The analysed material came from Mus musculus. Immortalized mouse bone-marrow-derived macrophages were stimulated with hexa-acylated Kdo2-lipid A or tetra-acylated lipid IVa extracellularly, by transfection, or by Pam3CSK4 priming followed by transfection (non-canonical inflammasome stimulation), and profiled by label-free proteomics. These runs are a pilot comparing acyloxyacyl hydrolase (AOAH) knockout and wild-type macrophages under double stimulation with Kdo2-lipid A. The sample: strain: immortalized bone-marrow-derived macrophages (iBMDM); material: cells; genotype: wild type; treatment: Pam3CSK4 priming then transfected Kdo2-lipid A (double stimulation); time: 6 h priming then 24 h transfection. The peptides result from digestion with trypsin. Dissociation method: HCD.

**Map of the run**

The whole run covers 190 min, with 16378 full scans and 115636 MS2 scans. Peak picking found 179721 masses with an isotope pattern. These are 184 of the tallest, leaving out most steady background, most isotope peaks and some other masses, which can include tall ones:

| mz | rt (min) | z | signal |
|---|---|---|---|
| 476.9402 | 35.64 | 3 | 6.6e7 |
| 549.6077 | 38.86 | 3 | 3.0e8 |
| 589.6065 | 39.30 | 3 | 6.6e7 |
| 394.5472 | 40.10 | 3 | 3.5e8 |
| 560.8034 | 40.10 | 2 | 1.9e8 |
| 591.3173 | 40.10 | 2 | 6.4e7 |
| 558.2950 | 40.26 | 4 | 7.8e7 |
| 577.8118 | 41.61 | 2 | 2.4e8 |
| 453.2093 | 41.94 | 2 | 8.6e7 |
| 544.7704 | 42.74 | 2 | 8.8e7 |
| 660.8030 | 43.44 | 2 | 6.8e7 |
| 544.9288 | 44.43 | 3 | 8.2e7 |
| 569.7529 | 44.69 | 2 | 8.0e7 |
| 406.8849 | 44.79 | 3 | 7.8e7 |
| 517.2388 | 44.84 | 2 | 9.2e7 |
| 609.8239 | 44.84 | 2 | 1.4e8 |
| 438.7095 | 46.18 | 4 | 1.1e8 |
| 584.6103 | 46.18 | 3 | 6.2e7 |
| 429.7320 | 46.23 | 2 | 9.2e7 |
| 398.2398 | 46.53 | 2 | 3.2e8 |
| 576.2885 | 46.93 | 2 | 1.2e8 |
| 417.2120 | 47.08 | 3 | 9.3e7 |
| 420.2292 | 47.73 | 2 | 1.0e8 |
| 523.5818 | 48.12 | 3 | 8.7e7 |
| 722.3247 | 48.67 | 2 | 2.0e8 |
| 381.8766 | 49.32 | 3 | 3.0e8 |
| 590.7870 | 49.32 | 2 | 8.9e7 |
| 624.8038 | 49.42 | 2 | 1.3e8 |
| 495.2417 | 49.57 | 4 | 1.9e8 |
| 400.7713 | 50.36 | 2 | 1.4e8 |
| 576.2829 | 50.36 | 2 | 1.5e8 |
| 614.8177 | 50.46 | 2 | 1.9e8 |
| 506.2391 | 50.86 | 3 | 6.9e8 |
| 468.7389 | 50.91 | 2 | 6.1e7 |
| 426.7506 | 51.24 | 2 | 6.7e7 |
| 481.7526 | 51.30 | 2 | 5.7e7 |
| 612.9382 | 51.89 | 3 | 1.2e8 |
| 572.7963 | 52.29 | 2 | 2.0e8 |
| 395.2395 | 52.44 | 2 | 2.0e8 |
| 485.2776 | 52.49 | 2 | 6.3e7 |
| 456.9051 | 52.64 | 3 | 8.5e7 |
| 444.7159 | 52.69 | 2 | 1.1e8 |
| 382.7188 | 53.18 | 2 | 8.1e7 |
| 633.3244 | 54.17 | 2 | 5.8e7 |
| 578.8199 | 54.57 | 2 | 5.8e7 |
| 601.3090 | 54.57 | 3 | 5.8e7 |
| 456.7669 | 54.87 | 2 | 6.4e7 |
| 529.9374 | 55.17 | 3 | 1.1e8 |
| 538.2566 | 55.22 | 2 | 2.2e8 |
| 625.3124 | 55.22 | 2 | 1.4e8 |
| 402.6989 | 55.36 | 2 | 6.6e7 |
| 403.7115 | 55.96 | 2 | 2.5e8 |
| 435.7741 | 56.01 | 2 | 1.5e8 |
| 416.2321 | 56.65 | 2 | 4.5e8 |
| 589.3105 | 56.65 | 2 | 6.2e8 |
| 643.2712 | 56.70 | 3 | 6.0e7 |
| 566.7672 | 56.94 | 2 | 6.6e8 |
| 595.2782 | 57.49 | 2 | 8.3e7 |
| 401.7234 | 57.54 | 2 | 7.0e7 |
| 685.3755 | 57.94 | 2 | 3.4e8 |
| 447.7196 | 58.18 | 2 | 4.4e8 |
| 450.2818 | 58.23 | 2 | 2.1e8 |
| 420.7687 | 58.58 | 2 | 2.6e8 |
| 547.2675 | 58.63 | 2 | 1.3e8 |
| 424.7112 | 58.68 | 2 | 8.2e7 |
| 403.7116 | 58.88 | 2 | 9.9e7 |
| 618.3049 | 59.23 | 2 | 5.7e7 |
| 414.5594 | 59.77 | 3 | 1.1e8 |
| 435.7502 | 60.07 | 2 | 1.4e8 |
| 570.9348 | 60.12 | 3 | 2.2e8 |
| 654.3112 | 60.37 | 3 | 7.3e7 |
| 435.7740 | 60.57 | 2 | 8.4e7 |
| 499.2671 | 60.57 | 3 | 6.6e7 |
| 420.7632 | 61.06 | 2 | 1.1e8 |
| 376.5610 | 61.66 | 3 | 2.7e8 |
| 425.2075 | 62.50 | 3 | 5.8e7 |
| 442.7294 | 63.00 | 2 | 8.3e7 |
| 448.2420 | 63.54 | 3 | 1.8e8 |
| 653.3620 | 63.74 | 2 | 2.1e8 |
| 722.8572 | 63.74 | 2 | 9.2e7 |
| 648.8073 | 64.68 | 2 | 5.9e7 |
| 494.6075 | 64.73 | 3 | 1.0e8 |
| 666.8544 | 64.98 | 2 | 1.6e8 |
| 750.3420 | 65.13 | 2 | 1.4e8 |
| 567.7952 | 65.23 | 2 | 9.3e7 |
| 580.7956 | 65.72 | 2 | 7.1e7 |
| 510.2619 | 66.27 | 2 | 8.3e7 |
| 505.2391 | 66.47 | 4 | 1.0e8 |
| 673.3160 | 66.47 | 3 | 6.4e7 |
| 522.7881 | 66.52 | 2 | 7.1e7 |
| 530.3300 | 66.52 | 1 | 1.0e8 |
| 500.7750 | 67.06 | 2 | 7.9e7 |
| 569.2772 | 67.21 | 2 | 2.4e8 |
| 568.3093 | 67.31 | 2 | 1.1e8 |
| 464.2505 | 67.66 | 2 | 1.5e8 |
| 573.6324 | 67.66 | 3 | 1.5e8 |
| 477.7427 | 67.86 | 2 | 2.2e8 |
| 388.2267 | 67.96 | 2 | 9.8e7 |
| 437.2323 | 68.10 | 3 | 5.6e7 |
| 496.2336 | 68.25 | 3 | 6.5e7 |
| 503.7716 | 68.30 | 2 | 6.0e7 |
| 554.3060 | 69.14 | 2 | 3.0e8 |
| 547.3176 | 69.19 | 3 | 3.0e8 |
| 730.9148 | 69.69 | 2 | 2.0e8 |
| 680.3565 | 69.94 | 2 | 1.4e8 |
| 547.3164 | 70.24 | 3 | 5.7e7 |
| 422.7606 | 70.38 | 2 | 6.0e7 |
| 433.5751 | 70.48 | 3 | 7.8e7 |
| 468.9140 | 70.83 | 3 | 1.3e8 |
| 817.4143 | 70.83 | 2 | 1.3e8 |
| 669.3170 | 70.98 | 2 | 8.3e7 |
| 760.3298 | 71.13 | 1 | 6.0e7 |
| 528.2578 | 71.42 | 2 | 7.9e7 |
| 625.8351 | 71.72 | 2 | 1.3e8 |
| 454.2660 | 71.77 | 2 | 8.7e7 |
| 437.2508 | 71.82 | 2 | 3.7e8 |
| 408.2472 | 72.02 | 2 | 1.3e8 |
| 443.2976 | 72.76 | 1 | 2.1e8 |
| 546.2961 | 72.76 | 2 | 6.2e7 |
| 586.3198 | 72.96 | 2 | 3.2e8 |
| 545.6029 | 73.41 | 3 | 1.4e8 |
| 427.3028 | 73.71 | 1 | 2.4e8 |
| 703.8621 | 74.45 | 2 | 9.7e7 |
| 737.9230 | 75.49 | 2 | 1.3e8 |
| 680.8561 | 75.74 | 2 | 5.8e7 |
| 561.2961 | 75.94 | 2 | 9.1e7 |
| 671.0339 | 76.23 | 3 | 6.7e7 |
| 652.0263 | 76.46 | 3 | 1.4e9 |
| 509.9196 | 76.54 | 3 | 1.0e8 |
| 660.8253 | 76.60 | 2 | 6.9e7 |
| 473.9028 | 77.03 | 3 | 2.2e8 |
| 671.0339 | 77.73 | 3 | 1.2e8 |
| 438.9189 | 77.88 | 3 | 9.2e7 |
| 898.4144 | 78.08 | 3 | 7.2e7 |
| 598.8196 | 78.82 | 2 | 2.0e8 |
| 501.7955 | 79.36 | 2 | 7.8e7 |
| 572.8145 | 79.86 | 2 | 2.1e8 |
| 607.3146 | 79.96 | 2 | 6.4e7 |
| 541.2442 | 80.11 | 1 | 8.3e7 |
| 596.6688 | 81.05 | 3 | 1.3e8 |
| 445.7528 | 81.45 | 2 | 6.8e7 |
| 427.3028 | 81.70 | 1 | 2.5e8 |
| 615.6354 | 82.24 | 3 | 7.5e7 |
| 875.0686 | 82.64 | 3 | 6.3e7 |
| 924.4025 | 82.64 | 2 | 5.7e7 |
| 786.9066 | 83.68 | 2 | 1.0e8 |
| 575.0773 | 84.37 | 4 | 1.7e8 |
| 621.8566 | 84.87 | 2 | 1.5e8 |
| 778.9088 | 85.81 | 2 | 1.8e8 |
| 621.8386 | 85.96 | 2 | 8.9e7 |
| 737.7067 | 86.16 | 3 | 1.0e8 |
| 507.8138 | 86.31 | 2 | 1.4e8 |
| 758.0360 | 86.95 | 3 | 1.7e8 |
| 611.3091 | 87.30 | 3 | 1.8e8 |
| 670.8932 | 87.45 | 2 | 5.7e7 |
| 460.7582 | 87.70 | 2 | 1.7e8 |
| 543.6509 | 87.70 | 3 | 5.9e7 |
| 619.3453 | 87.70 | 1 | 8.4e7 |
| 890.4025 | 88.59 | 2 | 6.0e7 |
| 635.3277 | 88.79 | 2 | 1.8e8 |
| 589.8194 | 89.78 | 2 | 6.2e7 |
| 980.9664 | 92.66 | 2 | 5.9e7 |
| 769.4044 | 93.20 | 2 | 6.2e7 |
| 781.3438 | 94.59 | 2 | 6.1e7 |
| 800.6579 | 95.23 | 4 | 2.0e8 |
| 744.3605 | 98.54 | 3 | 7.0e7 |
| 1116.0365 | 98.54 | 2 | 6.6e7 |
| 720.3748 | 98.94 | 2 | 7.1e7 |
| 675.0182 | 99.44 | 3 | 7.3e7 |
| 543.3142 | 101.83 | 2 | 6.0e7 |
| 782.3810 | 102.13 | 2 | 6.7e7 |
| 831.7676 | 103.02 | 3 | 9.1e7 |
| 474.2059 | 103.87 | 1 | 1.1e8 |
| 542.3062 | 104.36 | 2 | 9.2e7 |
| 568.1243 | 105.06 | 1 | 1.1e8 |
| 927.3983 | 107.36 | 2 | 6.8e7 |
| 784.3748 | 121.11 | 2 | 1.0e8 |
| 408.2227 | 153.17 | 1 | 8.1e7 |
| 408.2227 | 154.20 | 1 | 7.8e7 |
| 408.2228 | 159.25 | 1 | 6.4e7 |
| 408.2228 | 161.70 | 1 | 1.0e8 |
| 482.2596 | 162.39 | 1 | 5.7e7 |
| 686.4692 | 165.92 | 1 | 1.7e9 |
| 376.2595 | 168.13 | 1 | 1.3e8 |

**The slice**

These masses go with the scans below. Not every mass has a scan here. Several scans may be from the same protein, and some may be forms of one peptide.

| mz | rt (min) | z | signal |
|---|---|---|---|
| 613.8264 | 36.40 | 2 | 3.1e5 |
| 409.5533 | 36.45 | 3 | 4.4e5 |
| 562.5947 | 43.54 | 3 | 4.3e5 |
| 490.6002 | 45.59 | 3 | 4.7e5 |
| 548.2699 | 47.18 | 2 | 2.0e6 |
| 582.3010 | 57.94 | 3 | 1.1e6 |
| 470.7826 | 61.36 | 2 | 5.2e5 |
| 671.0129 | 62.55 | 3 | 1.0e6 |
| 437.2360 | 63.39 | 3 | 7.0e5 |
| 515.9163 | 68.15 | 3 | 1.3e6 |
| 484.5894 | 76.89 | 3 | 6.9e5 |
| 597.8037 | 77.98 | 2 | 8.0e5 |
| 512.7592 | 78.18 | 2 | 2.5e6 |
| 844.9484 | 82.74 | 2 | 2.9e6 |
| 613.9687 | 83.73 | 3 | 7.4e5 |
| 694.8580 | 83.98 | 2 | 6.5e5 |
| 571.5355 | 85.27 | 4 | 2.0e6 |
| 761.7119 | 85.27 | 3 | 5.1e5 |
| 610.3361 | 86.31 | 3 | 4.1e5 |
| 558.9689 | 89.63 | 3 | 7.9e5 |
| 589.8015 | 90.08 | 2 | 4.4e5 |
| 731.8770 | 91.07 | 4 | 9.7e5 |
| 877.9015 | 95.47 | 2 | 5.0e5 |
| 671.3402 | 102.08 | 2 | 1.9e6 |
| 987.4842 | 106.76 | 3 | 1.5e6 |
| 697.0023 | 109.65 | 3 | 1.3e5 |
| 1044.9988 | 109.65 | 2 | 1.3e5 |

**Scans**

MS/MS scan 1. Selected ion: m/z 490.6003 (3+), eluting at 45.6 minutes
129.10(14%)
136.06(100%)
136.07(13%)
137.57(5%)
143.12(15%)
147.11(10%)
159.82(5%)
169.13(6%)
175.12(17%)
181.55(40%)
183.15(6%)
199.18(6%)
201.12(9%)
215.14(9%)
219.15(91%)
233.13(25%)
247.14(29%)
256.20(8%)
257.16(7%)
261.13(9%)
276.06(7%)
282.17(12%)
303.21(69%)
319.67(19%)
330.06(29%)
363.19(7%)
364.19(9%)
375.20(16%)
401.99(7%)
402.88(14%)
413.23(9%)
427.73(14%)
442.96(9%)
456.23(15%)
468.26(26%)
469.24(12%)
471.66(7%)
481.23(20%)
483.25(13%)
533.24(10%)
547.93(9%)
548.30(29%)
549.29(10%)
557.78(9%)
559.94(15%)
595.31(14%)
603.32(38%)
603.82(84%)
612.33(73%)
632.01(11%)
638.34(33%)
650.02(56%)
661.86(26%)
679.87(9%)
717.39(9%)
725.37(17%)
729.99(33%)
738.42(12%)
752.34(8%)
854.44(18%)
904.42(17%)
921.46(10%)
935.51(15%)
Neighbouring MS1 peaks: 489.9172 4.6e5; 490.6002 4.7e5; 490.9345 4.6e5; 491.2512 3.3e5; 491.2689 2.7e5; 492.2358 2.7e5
Annotated peaks: 175.12 is y1 +R; 303.21 is y2 +K; 717.39 is y6; 854.44 is y7 +H; 427.73 is y7++; 548.30 is y9++ +LQ; 612.33 is y10++ +Q; 661.86 is y11++ +V; 247.14 is b2 +FV; 375.20 is b3 +Q; 257.16 is y4-H2O++; 483.25 is y8-NH3++; 603.32 is y10-H2O++; 603.82 is y10-NH3++; 921.46 is b8-H2O; 219.15 is a2
First choice: FVQLQHGEIDKR - very high, 99%

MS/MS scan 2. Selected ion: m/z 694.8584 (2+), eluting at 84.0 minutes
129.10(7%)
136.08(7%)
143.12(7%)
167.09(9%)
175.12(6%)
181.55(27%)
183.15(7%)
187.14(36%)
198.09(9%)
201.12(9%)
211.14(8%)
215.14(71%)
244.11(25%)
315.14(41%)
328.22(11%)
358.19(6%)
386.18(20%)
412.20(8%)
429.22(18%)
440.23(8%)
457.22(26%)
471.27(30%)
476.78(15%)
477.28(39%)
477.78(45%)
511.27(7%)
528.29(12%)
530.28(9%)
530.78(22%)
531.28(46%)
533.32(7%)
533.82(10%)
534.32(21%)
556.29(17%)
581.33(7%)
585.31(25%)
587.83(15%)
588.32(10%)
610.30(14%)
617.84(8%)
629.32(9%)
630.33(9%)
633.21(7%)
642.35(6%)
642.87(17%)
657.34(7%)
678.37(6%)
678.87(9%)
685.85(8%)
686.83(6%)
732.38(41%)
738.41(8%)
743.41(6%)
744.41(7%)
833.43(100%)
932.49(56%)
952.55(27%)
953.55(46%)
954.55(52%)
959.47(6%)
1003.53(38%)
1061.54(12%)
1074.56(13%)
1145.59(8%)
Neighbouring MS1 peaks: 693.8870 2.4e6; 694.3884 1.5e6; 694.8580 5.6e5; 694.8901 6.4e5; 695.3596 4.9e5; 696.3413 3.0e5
Annotated peaks: 175.12 is y1 +R; 471.27 is y4 +PQA; 585.31 is y5 +N; 732.38 is y6 +F; 833.43 is y7 +T; 932.49 is y8 +V; 1003.53 is y9 +A; 1074.56 is y10 +A; 1145.59 is y11 +A; 244.11 is b2 +GW; 315.14 is b3 +A; 386.18 is b4 +A; 457.22 is b5 +A; 556.29 is b6 +V; 657.34 is b7 +T; 358.19 is a4; 429.22 is a5; 528.29 is a6; 685.85 is parent-H2O++
First choice: GWAAAVTFNPQAR - very high, 99%

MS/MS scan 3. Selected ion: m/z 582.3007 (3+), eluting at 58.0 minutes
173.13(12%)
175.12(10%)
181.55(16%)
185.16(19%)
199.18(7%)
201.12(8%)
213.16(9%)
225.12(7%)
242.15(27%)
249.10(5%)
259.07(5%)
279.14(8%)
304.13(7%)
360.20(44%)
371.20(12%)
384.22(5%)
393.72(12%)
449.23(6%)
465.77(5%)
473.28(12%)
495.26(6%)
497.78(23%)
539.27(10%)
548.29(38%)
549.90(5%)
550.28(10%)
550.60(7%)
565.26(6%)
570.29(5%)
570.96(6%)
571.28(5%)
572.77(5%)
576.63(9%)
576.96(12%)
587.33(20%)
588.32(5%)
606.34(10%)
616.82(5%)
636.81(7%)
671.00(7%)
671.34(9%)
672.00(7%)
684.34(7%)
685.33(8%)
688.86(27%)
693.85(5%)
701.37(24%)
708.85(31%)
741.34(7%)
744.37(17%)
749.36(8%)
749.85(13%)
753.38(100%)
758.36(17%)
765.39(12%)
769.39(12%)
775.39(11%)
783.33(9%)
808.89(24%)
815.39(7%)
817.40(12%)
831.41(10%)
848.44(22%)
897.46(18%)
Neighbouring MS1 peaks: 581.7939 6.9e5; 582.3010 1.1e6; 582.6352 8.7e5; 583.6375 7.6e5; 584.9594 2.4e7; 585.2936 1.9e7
Annotated peaks: 175.12 is y1 +R; 360.20 is y3 +GQ; 473.28 is y4 +L; 587.33 is y5 +N; 701.37 is y6 +N; 848.44 is y7 +F; 213.16 is b2 +VI; 606.34 is b5 +QHQ; 769.39 is b6 +Y; 897.46 is b7 +Q; 449.23 is b7++; 636.81 is b10++ +FNN; 684.34 is y6-NH3; 831.41 is y7-NH3; 758.36 is y12-NH3++; 588.32 is b5-H2O; 571.28 is b9-NH3++; 185.16 is a2; 576.63 is parent-NH3+++; 576.96 is parent-NH3+++ 13C
First choice: VIQHQYQFNNLGQR - very high, 99%

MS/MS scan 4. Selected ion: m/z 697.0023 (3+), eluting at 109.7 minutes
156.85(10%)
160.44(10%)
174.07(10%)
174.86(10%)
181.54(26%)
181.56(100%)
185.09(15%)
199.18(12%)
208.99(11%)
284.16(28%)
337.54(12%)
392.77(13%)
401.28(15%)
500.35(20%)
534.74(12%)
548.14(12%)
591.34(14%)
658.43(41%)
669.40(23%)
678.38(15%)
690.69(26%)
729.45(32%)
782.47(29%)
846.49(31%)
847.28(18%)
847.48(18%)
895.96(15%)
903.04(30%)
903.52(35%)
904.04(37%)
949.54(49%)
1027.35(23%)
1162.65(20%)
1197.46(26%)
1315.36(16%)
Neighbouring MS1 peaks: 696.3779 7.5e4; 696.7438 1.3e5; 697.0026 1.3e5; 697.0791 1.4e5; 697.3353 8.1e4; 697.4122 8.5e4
Annotated peaks: 401.28 is y3 +ILR; 500.35 is y4 +V; 658.43 is y6 +SA; 729.45 is y7 +A; 949.54 is y9 +GY; 1027.35 is b9; 1197.46 is b11 +LG; 847.28 is b8-NH3
First choice: VDSDM(+15.99)NDAYLGYASAVILR - high, 90%

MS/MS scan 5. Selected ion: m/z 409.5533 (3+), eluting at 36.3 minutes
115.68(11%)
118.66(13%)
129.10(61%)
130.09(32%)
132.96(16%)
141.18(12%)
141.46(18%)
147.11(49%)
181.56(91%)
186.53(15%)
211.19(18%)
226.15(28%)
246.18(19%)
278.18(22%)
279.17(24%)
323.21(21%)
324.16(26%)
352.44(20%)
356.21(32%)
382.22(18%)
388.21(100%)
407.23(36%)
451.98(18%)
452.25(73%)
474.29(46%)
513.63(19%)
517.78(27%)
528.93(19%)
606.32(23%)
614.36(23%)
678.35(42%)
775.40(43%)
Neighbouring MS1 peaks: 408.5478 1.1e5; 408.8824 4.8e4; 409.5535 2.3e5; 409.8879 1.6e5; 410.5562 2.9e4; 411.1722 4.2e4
Annotated peaks: 147.11 is y1 +K; 246.18 is y2 +V; 474.29 is y4 +EV; 678.35 is y6 +GM(+15.99); 775.40 is y7 +P; 388.21 is y7++; 226.15 is b2 +KP; 323.21 is b3 +P; 452.25 is b4 +E; 606.32 is b6 +PG; 129.10 is y1-H2O; 130.09 is y1-NH3; 324.16 is internal PPE
First choice: KPPEPGM(+15.99)EVVK - very high, 99%

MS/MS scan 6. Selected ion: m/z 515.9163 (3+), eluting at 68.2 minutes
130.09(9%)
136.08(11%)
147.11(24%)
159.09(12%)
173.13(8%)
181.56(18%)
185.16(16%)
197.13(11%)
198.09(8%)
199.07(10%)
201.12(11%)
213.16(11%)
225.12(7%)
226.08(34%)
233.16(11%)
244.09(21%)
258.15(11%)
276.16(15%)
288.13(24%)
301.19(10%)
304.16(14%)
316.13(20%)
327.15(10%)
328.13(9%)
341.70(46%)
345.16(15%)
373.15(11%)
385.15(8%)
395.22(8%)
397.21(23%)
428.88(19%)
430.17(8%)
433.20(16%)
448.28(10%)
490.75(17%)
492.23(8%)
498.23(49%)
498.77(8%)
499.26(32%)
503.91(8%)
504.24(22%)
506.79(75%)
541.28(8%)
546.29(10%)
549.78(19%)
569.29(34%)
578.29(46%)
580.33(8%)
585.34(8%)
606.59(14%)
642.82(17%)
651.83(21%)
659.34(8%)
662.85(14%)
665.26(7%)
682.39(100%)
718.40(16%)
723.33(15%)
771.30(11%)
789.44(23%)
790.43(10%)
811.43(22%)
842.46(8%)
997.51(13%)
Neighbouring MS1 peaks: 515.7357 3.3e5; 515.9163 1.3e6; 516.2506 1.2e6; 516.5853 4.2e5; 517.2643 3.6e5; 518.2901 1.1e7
Annotated peaks: 147.11 is y1 +K; 448.28 is y4 +TSI; 585.34 is y5 +H; 682.39 is y6 +P; 341.70 is y6++; 811.43 is y7 +E; 997.51 is y8 +W; 499.26 is y8++; 549.78 is y9++ +T; 578.29 is y10++ +G; 651.83 is y11++ +F; 244.09 is b2 +EN; 130.09 is y1-NH3; 397.21 is y7-H2O++; 490.75 is y8-NH3++; 569.29 is y10-H2O++; 642.82 is y11-H2O++; 226.08 is b2-H2O; 373.15 is b3-H2O; 430.17 is b4-H2O; 173.13 is internal SI-CO; 201.12 is internal SI; 288.13 is internal TW; 316.13 is internal WE; 327.15 is internal GTW-H2O; 345.16 is internal GTW; 159.09 is imm W
First choice: ENFGTWEPHTSIK - very high, 99%

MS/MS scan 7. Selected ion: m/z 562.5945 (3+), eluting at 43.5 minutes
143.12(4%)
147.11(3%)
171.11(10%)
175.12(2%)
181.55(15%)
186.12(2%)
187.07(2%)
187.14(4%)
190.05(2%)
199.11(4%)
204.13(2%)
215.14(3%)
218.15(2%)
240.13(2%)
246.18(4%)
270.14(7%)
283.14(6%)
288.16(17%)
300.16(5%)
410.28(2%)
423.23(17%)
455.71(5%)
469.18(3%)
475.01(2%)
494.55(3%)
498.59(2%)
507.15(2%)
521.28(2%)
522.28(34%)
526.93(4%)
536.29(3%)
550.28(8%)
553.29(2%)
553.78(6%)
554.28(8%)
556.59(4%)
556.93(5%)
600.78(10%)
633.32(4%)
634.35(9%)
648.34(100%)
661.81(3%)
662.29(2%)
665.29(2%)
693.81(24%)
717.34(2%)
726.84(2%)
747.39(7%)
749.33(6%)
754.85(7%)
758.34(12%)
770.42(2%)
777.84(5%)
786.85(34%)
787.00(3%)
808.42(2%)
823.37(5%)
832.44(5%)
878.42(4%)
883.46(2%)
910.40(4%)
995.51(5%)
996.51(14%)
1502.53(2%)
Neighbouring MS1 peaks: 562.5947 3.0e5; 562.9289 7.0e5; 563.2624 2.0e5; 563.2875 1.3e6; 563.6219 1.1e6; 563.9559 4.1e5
Annotated peaks: 147.11 is y1 +K; 218.15 is y2 +A; 808.42 is y6; 600.78 is y10++; 693.81 is y12++ +GE; 758.34 is y13++ +E; 786.85 is y14++ +G; 171.11 is b2 +LG; 300.16 is b3 +E; 661.81 is y12-CH4SO++; 749.33 is y13-H2O++; 754.85 is y14-CH4SO++; 777.84 is y14-H2O++; 143.12 is a2; 556.59 is parent-H2O+++; 556.93 is parent-H2O+++ 13C
First choice: LGEGEGSM(+15.99)TK(+57.02)EEFAK - very low, 35% or LGEGEGSM(+15.99)TKE(+57.02)EFAK - very low, 15% or LGEGEGSM(+15.99)TKEE(+57.02)FAK - very low, 15%
The peaks do not settle the modification site.

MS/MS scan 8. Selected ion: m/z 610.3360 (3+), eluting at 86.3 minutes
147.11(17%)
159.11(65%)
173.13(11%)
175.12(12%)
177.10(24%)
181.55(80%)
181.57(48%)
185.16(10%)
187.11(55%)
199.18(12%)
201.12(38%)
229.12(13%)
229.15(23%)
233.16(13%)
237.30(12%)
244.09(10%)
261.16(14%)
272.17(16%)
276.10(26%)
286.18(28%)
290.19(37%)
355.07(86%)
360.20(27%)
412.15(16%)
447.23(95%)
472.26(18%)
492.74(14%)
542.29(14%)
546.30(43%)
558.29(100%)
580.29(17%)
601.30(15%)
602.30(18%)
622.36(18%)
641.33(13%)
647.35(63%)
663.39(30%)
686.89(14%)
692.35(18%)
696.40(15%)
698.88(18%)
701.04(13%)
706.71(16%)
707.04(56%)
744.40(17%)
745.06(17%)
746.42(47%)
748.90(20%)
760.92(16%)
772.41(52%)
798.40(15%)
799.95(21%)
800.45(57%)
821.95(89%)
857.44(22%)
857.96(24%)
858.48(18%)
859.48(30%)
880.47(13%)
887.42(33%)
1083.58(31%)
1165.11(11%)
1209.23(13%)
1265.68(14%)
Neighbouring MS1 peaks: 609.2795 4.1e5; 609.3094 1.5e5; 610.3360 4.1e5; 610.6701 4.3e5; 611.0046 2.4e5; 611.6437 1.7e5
Annotated peaks: 175.12 is y1 +R; 360.20 is y3 +GQ; 447.23 is y4 +S; 546.30 is y5 +V; 647.35 is y6 +T; 746.42 is y7 +V; 698.88 is y13++; 772.41 is y14++ +F; 821.95 is y15++ +V; 187.11 is b2 +SV; 286.18 is b3 +V; 1083.58 is b10; 542.29 is b10++; 472.26 is b5-H2O; 601.30 is b6-H2O; 1265.68 is b12-H2O; 159.11 is a2
First choice: SVVFGEHTLLVTVSGQR - very high, 99%

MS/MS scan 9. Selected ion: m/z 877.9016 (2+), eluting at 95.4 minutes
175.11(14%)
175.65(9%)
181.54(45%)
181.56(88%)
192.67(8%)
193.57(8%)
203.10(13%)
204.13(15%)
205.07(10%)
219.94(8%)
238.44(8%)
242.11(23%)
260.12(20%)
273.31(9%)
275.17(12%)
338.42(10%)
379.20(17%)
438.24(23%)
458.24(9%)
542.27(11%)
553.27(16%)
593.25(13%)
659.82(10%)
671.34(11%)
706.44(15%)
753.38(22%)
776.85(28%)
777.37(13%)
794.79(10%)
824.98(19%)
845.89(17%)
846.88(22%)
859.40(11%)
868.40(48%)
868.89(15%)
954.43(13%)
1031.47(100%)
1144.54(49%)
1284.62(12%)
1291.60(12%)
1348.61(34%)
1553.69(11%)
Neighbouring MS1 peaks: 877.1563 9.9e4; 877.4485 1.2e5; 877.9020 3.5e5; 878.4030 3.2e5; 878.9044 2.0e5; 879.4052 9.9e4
Annotated peaks: none
First choice: unknown

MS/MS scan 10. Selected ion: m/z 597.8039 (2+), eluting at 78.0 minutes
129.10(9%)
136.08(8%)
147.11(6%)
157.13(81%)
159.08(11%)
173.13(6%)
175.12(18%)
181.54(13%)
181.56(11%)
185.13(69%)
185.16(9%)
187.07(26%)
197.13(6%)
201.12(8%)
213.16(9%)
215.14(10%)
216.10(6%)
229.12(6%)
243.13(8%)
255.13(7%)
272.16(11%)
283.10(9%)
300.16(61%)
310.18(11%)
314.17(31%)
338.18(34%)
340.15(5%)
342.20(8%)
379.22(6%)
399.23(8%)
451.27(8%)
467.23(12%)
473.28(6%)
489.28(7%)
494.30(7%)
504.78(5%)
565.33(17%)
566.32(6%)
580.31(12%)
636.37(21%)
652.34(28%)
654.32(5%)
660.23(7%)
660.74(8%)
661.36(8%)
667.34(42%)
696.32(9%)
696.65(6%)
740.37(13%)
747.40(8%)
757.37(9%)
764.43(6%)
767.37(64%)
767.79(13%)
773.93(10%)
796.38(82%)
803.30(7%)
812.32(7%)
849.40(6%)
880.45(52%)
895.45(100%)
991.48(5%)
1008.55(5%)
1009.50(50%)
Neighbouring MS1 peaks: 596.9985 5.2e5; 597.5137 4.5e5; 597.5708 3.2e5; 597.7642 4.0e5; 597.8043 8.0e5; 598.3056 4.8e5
Annotated peaks: 175.12 is y1 +R; 338.18 is y2 +Y; 467.23 is y3 +E; 580.31 is y4 +I; 667.34 is y5 +S; 796.38 is y6 +E; 895.45 is y7 +V; 1008.55 is y8 +I; 504.78 is y8++; 187.07 is b2 +DA; 300.16 is b3 +I; 399.23 is b4 +V; 159.08 is a2; 272.16 is a3; 342.20 is internal IVE; 136.08 is imm Y
First choice: DAIVESIEYR - very high, 99%
Probable second peptide in the scan: ALELDSNLYR, 2+, precursor 597.31. Ions: 185.13 is b2; 314.17 is b3; 451.27 is y3; 652.34 is y5; 767.37 is y6; 880.45 is y7; 1009.50 is y8

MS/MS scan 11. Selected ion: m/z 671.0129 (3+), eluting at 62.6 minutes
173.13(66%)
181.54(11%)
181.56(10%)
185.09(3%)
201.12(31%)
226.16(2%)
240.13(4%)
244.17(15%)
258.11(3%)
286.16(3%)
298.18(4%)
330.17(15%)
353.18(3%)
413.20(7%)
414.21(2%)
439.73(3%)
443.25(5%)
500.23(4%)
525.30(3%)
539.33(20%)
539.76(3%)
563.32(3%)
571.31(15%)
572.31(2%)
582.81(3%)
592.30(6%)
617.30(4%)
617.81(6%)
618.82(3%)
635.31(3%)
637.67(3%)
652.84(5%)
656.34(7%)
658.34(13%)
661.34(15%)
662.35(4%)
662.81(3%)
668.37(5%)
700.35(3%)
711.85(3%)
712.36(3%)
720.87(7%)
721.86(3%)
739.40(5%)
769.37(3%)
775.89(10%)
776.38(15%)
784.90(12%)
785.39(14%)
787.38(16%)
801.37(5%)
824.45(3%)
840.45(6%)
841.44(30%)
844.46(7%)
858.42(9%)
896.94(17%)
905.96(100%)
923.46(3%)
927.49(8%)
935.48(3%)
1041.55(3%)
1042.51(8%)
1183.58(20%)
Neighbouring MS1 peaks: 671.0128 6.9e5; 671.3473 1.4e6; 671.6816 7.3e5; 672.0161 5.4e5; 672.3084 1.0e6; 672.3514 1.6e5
Annotated peaks: 244.17 is y2 +PK; 286.16 is y5++ +PTE; 658.34 is y6 +S; 787.38 is y7 +E; 858.42 is y8 +A; 1183.58 is y11 +PDL; 592.30 is y11++; 656.34 is y12++ +K; 784.90 is y14++ +QE; 841.44 is y15++ +L; 905.96 is y16++ +E; 201.12 is b2 +TV; 330.17 is b3 +E; 443.25 is b4 +L; 571.31 is b5 +Q; 700.35 is b6 +E; 720.87 is b13++; 226.16 is y2-H2O; 769.37 is y7-H2O; 775.89 is y14-H2O++; 776.38 is y14-NH3++; 896.94 is y16-H2O++; 711.85 is b13-H2O++; 173.13 is a2; 258.11 is internal QE; 785.39 is y14++ 13C
First choice: TVELQEKPDLAESPTEPK - very high, 99%
Probable second peptide in the scan: SPLDSTAEPPAVR, 2+, precursor 670.35. Ions: 185.09 is b2; 298.18 is b3; 413.20 is b4; 500.23 is b5; 539.33 is y5; 668.37 is y6; 801.37 is b8; 927.49 is y9; 1042.51 is y10

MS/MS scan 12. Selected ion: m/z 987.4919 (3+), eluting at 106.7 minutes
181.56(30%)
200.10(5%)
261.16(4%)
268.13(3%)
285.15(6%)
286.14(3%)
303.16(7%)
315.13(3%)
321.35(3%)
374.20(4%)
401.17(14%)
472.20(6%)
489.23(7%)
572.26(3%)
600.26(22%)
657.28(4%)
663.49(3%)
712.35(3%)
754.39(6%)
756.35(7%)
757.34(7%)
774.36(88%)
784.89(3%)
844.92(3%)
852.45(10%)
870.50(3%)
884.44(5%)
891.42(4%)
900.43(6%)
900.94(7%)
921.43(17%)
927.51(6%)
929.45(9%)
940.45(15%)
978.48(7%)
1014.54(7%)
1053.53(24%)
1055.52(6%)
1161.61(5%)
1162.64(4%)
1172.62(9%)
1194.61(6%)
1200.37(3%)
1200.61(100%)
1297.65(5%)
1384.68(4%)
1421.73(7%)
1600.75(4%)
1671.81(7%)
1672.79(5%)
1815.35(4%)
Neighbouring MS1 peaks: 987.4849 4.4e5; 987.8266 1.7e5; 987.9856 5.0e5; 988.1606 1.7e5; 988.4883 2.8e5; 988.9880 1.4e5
Annotated peaks: 870.50 is y8; 927.51 is y9 +G; 1014.54 is y10 +S; 1161.61 is y11 +F; 1421.73 is y13 +PY; 784.89 is y14++ +M(+15.99); 852.45 is b8; 1194.61 is b12
First choice: TPVPETNIPGSTPTM(+15.99)PYFSGPVADDLIK - high, 90%

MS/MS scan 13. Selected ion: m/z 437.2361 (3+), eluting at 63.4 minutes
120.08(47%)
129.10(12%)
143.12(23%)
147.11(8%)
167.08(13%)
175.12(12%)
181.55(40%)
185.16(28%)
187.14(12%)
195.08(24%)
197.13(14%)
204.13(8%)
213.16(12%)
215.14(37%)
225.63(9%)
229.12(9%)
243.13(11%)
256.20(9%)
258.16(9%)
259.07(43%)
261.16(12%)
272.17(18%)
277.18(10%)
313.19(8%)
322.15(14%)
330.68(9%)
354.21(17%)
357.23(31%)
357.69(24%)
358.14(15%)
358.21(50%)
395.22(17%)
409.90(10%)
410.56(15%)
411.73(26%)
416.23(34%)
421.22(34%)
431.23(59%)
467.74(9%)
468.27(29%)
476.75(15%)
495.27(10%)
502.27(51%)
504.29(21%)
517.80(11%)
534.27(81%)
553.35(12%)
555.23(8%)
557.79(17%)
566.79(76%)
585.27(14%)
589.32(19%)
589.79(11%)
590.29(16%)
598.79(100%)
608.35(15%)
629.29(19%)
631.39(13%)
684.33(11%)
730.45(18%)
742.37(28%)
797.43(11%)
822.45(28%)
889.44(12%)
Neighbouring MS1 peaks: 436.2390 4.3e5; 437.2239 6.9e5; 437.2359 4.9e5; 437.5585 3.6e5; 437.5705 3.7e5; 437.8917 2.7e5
Annotated peaks: none
First choice: no reliable match

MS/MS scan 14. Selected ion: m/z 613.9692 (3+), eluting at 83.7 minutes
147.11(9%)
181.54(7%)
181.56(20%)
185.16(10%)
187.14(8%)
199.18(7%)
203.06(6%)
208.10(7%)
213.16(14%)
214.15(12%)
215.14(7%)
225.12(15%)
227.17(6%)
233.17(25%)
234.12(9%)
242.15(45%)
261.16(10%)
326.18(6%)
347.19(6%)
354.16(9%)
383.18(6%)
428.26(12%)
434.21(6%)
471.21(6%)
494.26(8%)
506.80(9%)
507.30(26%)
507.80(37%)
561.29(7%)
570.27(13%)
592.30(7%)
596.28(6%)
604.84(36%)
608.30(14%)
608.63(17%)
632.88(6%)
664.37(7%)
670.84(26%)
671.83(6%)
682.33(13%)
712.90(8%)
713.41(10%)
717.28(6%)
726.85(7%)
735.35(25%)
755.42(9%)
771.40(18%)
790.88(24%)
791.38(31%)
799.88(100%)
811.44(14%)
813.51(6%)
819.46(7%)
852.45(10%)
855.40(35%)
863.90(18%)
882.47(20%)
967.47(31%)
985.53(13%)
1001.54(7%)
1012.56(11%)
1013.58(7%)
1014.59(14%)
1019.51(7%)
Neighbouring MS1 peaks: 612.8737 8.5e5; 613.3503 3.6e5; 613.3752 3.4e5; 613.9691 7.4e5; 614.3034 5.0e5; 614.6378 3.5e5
Annotated peaks: 147.11 is y1 +K; 347.19 is y3 +AE; 494.26 is y4 +F; 664.37 is y6 +GI; 811.44 is y7 +F; 882.47 is y8 +A; 670.84 is y12++; 735.35 is y13++ +E; 799.88 is y14++ +E; 863.90 is y15++ +Q; 242.15 is b2 +LQ; 726.85 is y13-NH3++; 790.88 is y14-H2O++; 855.40 is y15-NH3++; 225.12 is b2-NH3; 354.16 is b3-NH3; 214.15 is a2; 608.30 is parent-NH3+++; 233.17 is internal IF-CO; 261.16 is internal IF; 608.63 is parent-NH3+++ 13C; 791.38 is y14-H2O++ 13C
First choice: LQEEASYHAFGIFAEK - very high, 99%

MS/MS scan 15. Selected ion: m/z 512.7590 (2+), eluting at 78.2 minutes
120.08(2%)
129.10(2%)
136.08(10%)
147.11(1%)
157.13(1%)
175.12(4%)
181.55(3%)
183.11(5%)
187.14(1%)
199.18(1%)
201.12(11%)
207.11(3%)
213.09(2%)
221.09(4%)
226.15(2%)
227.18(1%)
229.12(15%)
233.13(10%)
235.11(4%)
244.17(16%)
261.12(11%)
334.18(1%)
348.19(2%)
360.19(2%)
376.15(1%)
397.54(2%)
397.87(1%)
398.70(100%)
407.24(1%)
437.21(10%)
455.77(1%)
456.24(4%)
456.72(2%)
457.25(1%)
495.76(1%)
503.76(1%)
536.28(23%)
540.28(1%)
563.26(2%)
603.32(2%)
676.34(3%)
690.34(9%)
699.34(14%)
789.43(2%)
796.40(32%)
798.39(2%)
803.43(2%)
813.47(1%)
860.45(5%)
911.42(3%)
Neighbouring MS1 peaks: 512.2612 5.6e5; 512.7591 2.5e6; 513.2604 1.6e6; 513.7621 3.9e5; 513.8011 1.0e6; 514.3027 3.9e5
Annotated peaks: 175.12 is y1 +R; 437.21 is y3 +FD; 536.28 is y4 +V; 699.34 is y5 +Y; 796.40 is y6 +P; 398.70 is y6++; 911.42 is y7 +D; 229.12 is b2 +ID; 201.12 is a2; 213.09 is internal DP; 233.13 is internal PY-CO; 261.12 is internal PY; 360.19 is internal PYV; 376.15 is internal DPY; 120.08 is imm F; 136.08 is imm Y
First choice: IDPYVFDR - very high, 99%

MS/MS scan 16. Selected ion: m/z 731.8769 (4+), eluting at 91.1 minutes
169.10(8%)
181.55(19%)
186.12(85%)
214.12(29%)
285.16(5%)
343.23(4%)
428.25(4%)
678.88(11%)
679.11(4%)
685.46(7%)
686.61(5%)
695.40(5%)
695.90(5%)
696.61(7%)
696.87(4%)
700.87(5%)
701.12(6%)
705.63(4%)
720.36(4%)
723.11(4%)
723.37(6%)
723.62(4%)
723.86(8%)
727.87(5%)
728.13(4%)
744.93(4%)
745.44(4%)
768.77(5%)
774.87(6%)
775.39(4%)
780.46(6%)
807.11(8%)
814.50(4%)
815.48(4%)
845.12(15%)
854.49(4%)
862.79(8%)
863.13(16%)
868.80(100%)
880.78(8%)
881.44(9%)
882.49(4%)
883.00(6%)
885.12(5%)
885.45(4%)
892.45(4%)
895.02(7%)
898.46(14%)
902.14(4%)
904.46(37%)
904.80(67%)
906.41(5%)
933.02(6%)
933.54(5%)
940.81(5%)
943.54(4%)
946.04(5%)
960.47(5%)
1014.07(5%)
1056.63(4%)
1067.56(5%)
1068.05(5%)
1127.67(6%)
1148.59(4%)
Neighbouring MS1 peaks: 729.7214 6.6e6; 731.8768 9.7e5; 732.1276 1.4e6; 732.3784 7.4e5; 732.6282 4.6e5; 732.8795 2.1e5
Annotated peaks: 685.46 is y6; 343.23 is y6++; 814.50 is y7 +E; 943.54 is y8 +E; 1056.63 is y9 +L; 1127.67 is y10 +A; 1067.56 is y19++; 880.78 is y23+++; 904.46 is y24+++ +A; 214.12 is b2 +NV; 285.16 is b3 +A; 780.46 is y14-H2O++; 186.12 is a2; 904.80 is y24+++ 13C
First choice: NVADDYIH(+15.99)TAAC(+57.02)LHSLALEEPTVIKK - very low, 20% or NVADDYIHTAAC(+57.02)LH(+15.99)SLALEEPTVIKK - very low, 20%
The peaks do not settle the modification site.

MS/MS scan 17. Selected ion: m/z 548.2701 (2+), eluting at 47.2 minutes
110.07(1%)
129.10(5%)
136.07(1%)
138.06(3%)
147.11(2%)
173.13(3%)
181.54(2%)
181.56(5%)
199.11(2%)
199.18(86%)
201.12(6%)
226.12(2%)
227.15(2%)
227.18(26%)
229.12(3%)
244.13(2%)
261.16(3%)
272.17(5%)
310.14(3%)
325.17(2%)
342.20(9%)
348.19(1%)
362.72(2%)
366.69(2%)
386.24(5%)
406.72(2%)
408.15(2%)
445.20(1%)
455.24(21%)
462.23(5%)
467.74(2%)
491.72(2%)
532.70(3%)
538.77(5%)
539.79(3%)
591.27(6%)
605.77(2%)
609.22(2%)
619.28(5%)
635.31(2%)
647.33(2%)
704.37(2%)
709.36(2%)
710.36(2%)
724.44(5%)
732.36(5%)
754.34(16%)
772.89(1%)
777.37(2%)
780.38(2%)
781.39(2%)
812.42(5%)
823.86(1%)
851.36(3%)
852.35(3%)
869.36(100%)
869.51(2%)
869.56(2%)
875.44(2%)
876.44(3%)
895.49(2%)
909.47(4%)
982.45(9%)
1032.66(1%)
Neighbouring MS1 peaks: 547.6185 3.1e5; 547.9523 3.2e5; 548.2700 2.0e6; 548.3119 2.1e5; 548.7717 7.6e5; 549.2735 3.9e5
Annotated peaks: 147.11 is y1 +K; 261.16 is y2 +N; 348.19 is y3 +S; 462.23 is y4 +N; 591.27 is y5 +E; 754.34 is y6 +Y; 869.36 is y7 +D; 982.45 is y8 +I; 491.72 is y8++; 227.18 is b2 +LI; 342.20 is b3 +D; 129.10 is y1-H2O; 244.13 is y2-NH3; 445.20 is y4-NH3; 851.36 is y7-H2O; 199.18 is a2; 201.12 is internal ID-CO; 229.12 is internal ID; 136.07 is imm Y
First choice: LIDYENSNK - very high, 99%

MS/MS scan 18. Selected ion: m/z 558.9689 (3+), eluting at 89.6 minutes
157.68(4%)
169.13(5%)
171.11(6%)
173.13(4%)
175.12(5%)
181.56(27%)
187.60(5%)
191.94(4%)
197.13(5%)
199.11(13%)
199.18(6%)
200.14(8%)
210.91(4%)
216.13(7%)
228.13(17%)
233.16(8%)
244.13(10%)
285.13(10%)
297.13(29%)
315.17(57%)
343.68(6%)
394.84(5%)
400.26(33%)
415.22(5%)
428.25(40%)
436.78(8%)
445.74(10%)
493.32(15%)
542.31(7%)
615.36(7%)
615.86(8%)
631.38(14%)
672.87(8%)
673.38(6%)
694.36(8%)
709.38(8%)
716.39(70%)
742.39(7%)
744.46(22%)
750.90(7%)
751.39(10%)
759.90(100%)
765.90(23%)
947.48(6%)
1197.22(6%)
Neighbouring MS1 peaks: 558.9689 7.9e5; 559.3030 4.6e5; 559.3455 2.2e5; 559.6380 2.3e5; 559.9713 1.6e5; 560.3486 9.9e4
Annotated peaks: 175.12 is y1 +R; 631.38 is y5; 744.46 is y6 +L; 436.78 is y7++ +K; 493.32 is y8++ +L; 615.36 is y10++ +ED; 672.87 is y11++ +D; 716.39 is y12++ +S; 759.90 is y13++ +S; 244.13 is b2 +(+57.02)-VS; 750.90 is b13++; 751.39 is y13-NH3++; 216.13 is a2; 615.86 is y10++ 13C
First choice: (+57.02)-VSSDEDLKLTELLR - moderate, 80%

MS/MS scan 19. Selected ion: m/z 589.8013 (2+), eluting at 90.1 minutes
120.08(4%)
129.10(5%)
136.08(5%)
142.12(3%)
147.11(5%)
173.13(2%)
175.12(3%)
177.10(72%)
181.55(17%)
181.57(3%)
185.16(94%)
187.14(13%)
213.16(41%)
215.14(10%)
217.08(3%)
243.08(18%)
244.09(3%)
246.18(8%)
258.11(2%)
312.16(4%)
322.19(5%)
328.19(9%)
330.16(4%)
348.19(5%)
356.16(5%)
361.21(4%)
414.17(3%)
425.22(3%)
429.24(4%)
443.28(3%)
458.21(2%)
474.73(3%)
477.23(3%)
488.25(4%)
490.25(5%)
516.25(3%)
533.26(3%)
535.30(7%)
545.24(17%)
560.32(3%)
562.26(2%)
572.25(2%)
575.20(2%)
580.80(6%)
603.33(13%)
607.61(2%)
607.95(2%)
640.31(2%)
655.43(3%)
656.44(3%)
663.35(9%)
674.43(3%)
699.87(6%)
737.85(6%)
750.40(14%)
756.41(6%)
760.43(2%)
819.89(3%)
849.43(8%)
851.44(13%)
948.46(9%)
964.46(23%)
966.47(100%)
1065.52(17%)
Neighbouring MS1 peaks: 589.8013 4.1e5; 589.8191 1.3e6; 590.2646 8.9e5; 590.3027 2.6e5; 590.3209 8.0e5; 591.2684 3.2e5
Annotated peaks: 175.12 is y1 +R; 322.19 is y2 +F; 535.30 is y4 +NV; 663.35 is y5 +Q; 849.43 is y6 +W; 425.22 is y6++; 964.46 is y7 +D; 1065.52 is y8 +T; 533.26 is y8++; 215.14 is b2 +IT; 330.16 is b3 +D; 516.25 is b4 +W; 312.16 is b3-H2O; 187.14 is a2; 488.25 is a4; 580.80 is parent-H2O++; 120.08 is imm F
First choice: ITDWQNVFR - very high, 99%

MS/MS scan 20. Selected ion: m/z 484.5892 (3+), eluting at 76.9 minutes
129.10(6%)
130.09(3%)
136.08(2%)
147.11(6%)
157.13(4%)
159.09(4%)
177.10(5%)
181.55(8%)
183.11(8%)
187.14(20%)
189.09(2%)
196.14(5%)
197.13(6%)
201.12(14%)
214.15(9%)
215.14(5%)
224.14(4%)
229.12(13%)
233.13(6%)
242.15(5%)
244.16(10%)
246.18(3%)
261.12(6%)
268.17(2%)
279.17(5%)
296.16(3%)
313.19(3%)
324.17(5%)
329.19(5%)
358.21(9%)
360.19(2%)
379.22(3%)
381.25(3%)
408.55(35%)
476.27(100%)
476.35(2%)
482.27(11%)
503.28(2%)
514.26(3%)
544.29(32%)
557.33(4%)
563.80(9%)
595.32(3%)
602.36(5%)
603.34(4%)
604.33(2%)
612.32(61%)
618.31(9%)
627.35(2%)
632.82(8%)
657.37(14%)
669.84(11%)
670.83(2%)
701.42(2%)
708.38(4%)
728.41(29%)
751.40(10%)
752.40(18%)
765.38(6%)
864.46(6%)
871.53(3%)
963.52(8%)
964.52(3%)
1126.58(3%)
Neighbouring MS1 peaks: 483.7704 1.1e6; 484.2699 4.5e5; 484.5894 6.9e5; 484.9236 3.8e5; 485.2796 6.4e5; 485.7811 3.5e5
Compared with scan 15, the neutral mass is about 427.24 Da heavier. The peaks in common include that scan's b2. Moved by the same mass, divided by the ion's charge: scan 15's y1 to 602.36 (y5 here), y3 to 864.46 (y7 here), y4 to 963.52 (y8 here), y5 to 1126.58 (y9 here), y6++ to 612.32 (y10++ here).
Annotated peaks: 147.11 is y1 +K; 602.36 is y5; 864.46 is y7 +FD; 963.52 is y8 +V; 482.27 is y8++; 1126.58 is y9 +Y; 563.80 is y9++; 612.32 is y10++ +P; 408.55 is y10+++; 669.84 is y11++ +D; 229.12 is b2 +ID; 129.10 is y1-H2O; 130.09 is y1-NH3; 201.12 is a2; 360.19 is internal PYV; 136.08 is imm Y
First choice: IDPYVFDREGLK - very high, 99%
Probable second peptide in the scan: QLALWNPK, 2+, precursor 485.28. Ions: 242.15 is b2; 244.16 is y2; 313.19 is b3; 358.21 is y3; 544.29 is y4; 657.37 is y5; 728.41 is y6

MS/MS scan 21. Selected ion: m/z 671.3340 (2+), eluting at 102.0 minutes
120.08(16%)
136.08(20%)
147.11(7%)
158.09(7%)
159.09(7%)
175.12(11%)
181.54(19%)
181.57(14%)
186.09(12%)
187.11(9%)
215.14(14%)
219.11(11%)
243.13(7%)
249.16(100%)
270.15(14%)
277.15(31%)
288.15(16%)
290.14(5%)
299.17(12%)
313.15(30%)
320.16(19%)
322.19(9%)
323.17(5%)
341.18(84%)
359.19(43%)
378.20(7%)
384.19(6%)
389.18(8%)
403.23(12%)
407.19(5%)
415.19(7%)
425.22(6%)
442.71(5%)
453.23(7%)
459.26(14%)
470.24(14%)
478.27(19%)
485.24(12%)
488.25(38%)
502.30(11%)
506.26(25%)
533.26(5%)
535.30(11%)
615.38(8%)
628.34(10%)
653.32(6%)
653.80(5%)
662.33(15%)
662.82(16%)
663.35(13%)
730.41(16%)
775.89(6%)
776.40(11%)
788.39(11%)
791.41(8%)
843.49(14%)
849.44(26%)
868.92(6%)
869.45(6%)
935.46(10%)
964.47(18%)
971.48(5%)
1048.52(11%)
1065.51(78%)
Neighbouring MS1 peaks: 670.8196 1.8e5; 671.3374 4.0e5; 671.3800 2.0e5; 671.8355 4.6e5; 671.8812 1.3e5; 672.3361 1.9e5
Compared with scan 19, the neutral mass is about 163.07 Da heavier. Shared peaks include that scan's y2, y4, y5, y6, y6++, y7, y8 and y8++. Shifted by that mass: scan 19's b2 to 378.20 (b3 here).
Annotated peaks: 175.12 is y1 +R; 322.19 is y2 +F; 535.30 is y4 +NV; 663.35 is y5 +Q; 849.44 is y6 +W; 425.22 is y6++; 964.47 is y7 +D; 1065.51 is y8 +T; 533.26 is y8++; 277.15 is b2 +YI; 378.20 is b3 +T; 158.09 is y1-NH3; 249.16 is a2; 662.33 is parent-H2O++; 662.82 is parent-NH3++; 120.08 is imm F; 136.08 is imm Y; 159.09 is imm W
First choice: YITDWQNVFR - very high, 99%

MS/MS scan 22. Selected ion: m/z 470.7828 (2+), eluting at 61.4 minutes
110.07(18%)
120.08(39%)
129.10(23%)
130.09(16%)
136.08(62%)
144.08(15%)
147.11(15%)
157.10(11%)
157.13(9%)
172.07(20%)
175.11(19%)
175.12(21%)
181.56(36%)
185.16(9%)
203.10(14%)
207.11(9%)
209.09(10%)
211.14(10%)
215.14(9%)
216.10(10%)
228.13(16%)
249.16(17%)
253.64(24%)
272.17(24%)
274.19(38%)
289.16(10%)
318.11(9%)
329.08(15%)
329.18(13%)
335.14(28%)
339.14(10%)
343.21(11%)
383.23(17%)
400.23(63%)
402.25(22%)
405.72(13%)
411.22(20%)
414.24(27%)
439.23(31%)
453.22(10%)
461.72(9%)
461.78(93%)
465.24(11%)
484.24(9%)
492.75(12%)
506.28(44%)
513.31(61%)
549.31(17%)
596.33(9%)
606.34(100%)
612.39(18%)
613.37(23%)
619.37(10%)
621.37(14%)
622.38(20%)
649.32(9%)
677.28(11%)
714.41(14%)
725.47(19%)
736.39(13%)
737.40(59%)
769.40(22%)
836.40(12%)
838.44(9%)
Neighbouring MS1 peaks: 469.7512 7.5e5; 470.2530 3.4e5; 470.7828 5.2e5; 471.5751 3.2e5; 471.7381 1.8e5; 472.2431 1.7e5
Annotated peaks: 175.12 is y1 +R; 272.17 is y2 +P; 343.21 is y3 +A; 400.23 is y4 +G; 513.31 is y5 +L; 612.39 is y6 +V; 725.47 is y7 +L; 216.10 is b2 +QS; 329.18 is b3 +L; 411.22 is b4-NH3; 461.78 is parent-H2O++
First choice: QSLVLGAPR - very high, 99%

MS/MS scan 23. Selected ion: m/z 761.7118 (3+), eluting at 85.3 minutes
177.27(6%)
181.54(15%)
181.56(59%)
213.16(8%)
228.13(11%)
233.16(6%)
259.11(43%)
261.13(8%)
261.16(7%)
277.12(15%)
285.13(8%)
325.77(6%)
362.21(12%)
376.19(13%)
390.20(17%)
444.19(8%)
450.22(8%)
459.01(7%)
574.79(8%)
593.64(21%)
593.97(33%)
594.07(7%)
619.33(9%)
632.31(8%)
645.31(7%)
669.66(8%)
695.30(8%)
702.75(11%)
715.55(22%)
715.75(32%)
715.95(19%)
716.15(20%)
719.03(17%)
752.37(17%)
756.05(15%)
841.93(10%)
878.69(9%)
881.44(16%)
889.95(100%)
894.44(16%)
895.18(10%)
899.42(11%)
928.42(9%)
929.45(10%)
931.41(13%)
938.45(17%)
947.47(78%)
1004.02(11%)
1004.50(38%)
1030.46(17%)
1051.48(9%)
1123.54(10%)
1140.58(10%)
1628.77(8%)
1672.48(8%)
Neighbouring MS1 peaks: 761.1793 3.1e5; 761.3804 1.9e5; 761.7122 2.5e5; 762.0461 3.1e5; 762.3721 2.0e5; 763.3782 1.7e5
Annotated peaks: 928.42 is y7; 1140.58 is y9 +IV; 889.95 is y14++; 947.47 is y15++ +D; 1004.02 is y16++ +I; 277.12 is b2 +(+42.01)-SF; 390.20 is b3 +I; 1030.46 is b8; 645.31 is y5-NH3; 1123.54 is y9-NH3; 881.44 is y14-NH3++; 938.45 is y15-H2O++; 259.11 is b2-H2O; 362.21 is a3; 233.16 is internal FI-CO; 261.16 is internal FI; 376.19 is internal FID
First choice: (+42.01)-SFIDPYQHIIVEHQYSHK - high, 90%

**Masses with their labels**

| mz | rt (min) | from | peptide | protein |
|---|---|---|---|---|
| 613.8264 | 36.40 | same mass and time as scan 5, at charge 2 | KPPEPGM(+15.99)EVVK | Pfas |
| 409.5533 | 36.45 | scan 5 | KPPEPGM(+15.99)EVVK | Pfas |
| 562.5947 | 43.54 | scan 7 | LGEGEGSM(+15.99)TK(+57.02)EEFAK (only a guess) | Snx5, if the peptide is right |
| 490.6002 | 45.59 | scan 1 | FVQLQHGEIDKR | Cpeb4 |
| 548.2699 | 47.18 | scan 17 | LIDYENSNK | Snx5 |
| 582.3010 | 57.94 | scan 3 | VIQHQYQFNNLGQR | Itgam |
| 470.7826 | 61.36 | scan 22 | QSLVLGAPR | Itgam |
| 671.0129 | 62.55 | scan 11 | TVELQEKPDLAESPTEPK | Rrp7a |
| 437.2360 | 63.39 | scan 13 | no label | - |
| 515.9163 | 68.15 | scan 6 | ENFGTWEPHTSIK | Itgam |
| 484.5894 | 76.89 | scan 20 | IDPYVFDREGLK | Pla2g4a |
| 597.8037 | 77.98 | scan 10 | DAIVESIEYR | Pla2g4a |
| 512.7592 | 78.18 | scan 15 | IDPYVFDR | Pla2g4a |
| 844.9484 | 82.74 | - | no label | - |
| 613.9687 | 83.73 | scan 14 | LQEEASYHAFGIFAEK | Ripk1 |
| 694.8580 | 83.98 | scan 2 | GWAAAVTFNPQAR | Pfas |
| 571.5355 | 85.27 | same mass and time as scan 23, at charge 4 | (+42.01)-SFIDPYQHIIVEHQYSHK | Pla2g4a |
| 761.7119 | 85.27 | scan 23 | (+42.01)-SFIDPYQHIIVEHQYSHK | Pla2g4a |
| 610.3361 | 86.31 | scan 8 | SVVFGEHTLLVTVSGQR | Lamtor4 |
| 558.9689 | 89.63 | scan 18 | (+57.02)-VSSDEDLKLTELLR (uncertain) | Snx5, if the peptide is right |
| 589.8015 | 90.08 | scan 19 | ITDWQNVFR | Pdcd6 |
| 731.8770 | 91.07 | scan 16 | NVADDYIH(+15.99)TAAC(+57.02)LHSLALEEPTVIKK (only a guess) | Snx5, if the peptide is right |
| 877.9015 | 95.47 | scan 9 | no label | - |
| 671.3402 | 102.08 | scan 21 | YITDWQNVFR | Pdcd6 |
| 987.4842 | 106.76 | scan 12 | TPVPETNIPGSTPTM(+15.99)PYFSGPVADDLIK | Ripk1 |
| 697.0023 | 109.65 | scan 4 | VDSDM(+15.99)NDAYLGYASAVILR | Itgam |
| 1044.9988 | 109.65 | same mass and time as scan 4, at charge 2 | VDSDM(+15.99)NDAYLGYASAVILR | Itgam |

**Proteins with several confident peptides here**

- Scans 2 and 5: 2 peptides of Phosphoribosylformylglycinamidine synthase (Pfas, Q5SUR0). These scans cover residues 441-451 and 1127-1139 of its 1337 residues.
- Scans 3, 4, 6 and 22: 4 peptides of Integrin alpha-M (Itgam, P05555). These scans cover residues 395-413, 417-425, 437-449 and 951-964 of its 1153 residues.
- Scans 10, 15, 20 and 23: 4 peptides of Cytosolic phospholipase A2 (Pla2g4a, P47713). These scans cover residues 2-19, 606-617 and 709-718 of its 748 residues.
- Scans 12 and 14: 2 peptides of Receptor-interacting serine/threonine-protein kinase 1 (Ripk1, Q60855). These scans cover residues 377-392 and 492-519 of its 656 residues.
- Scans 19 and 21: 2 peptides of Programmed cell death protein 6 (Pdcd6, P12815). These scans cover residues 91-100 of its 191 residues.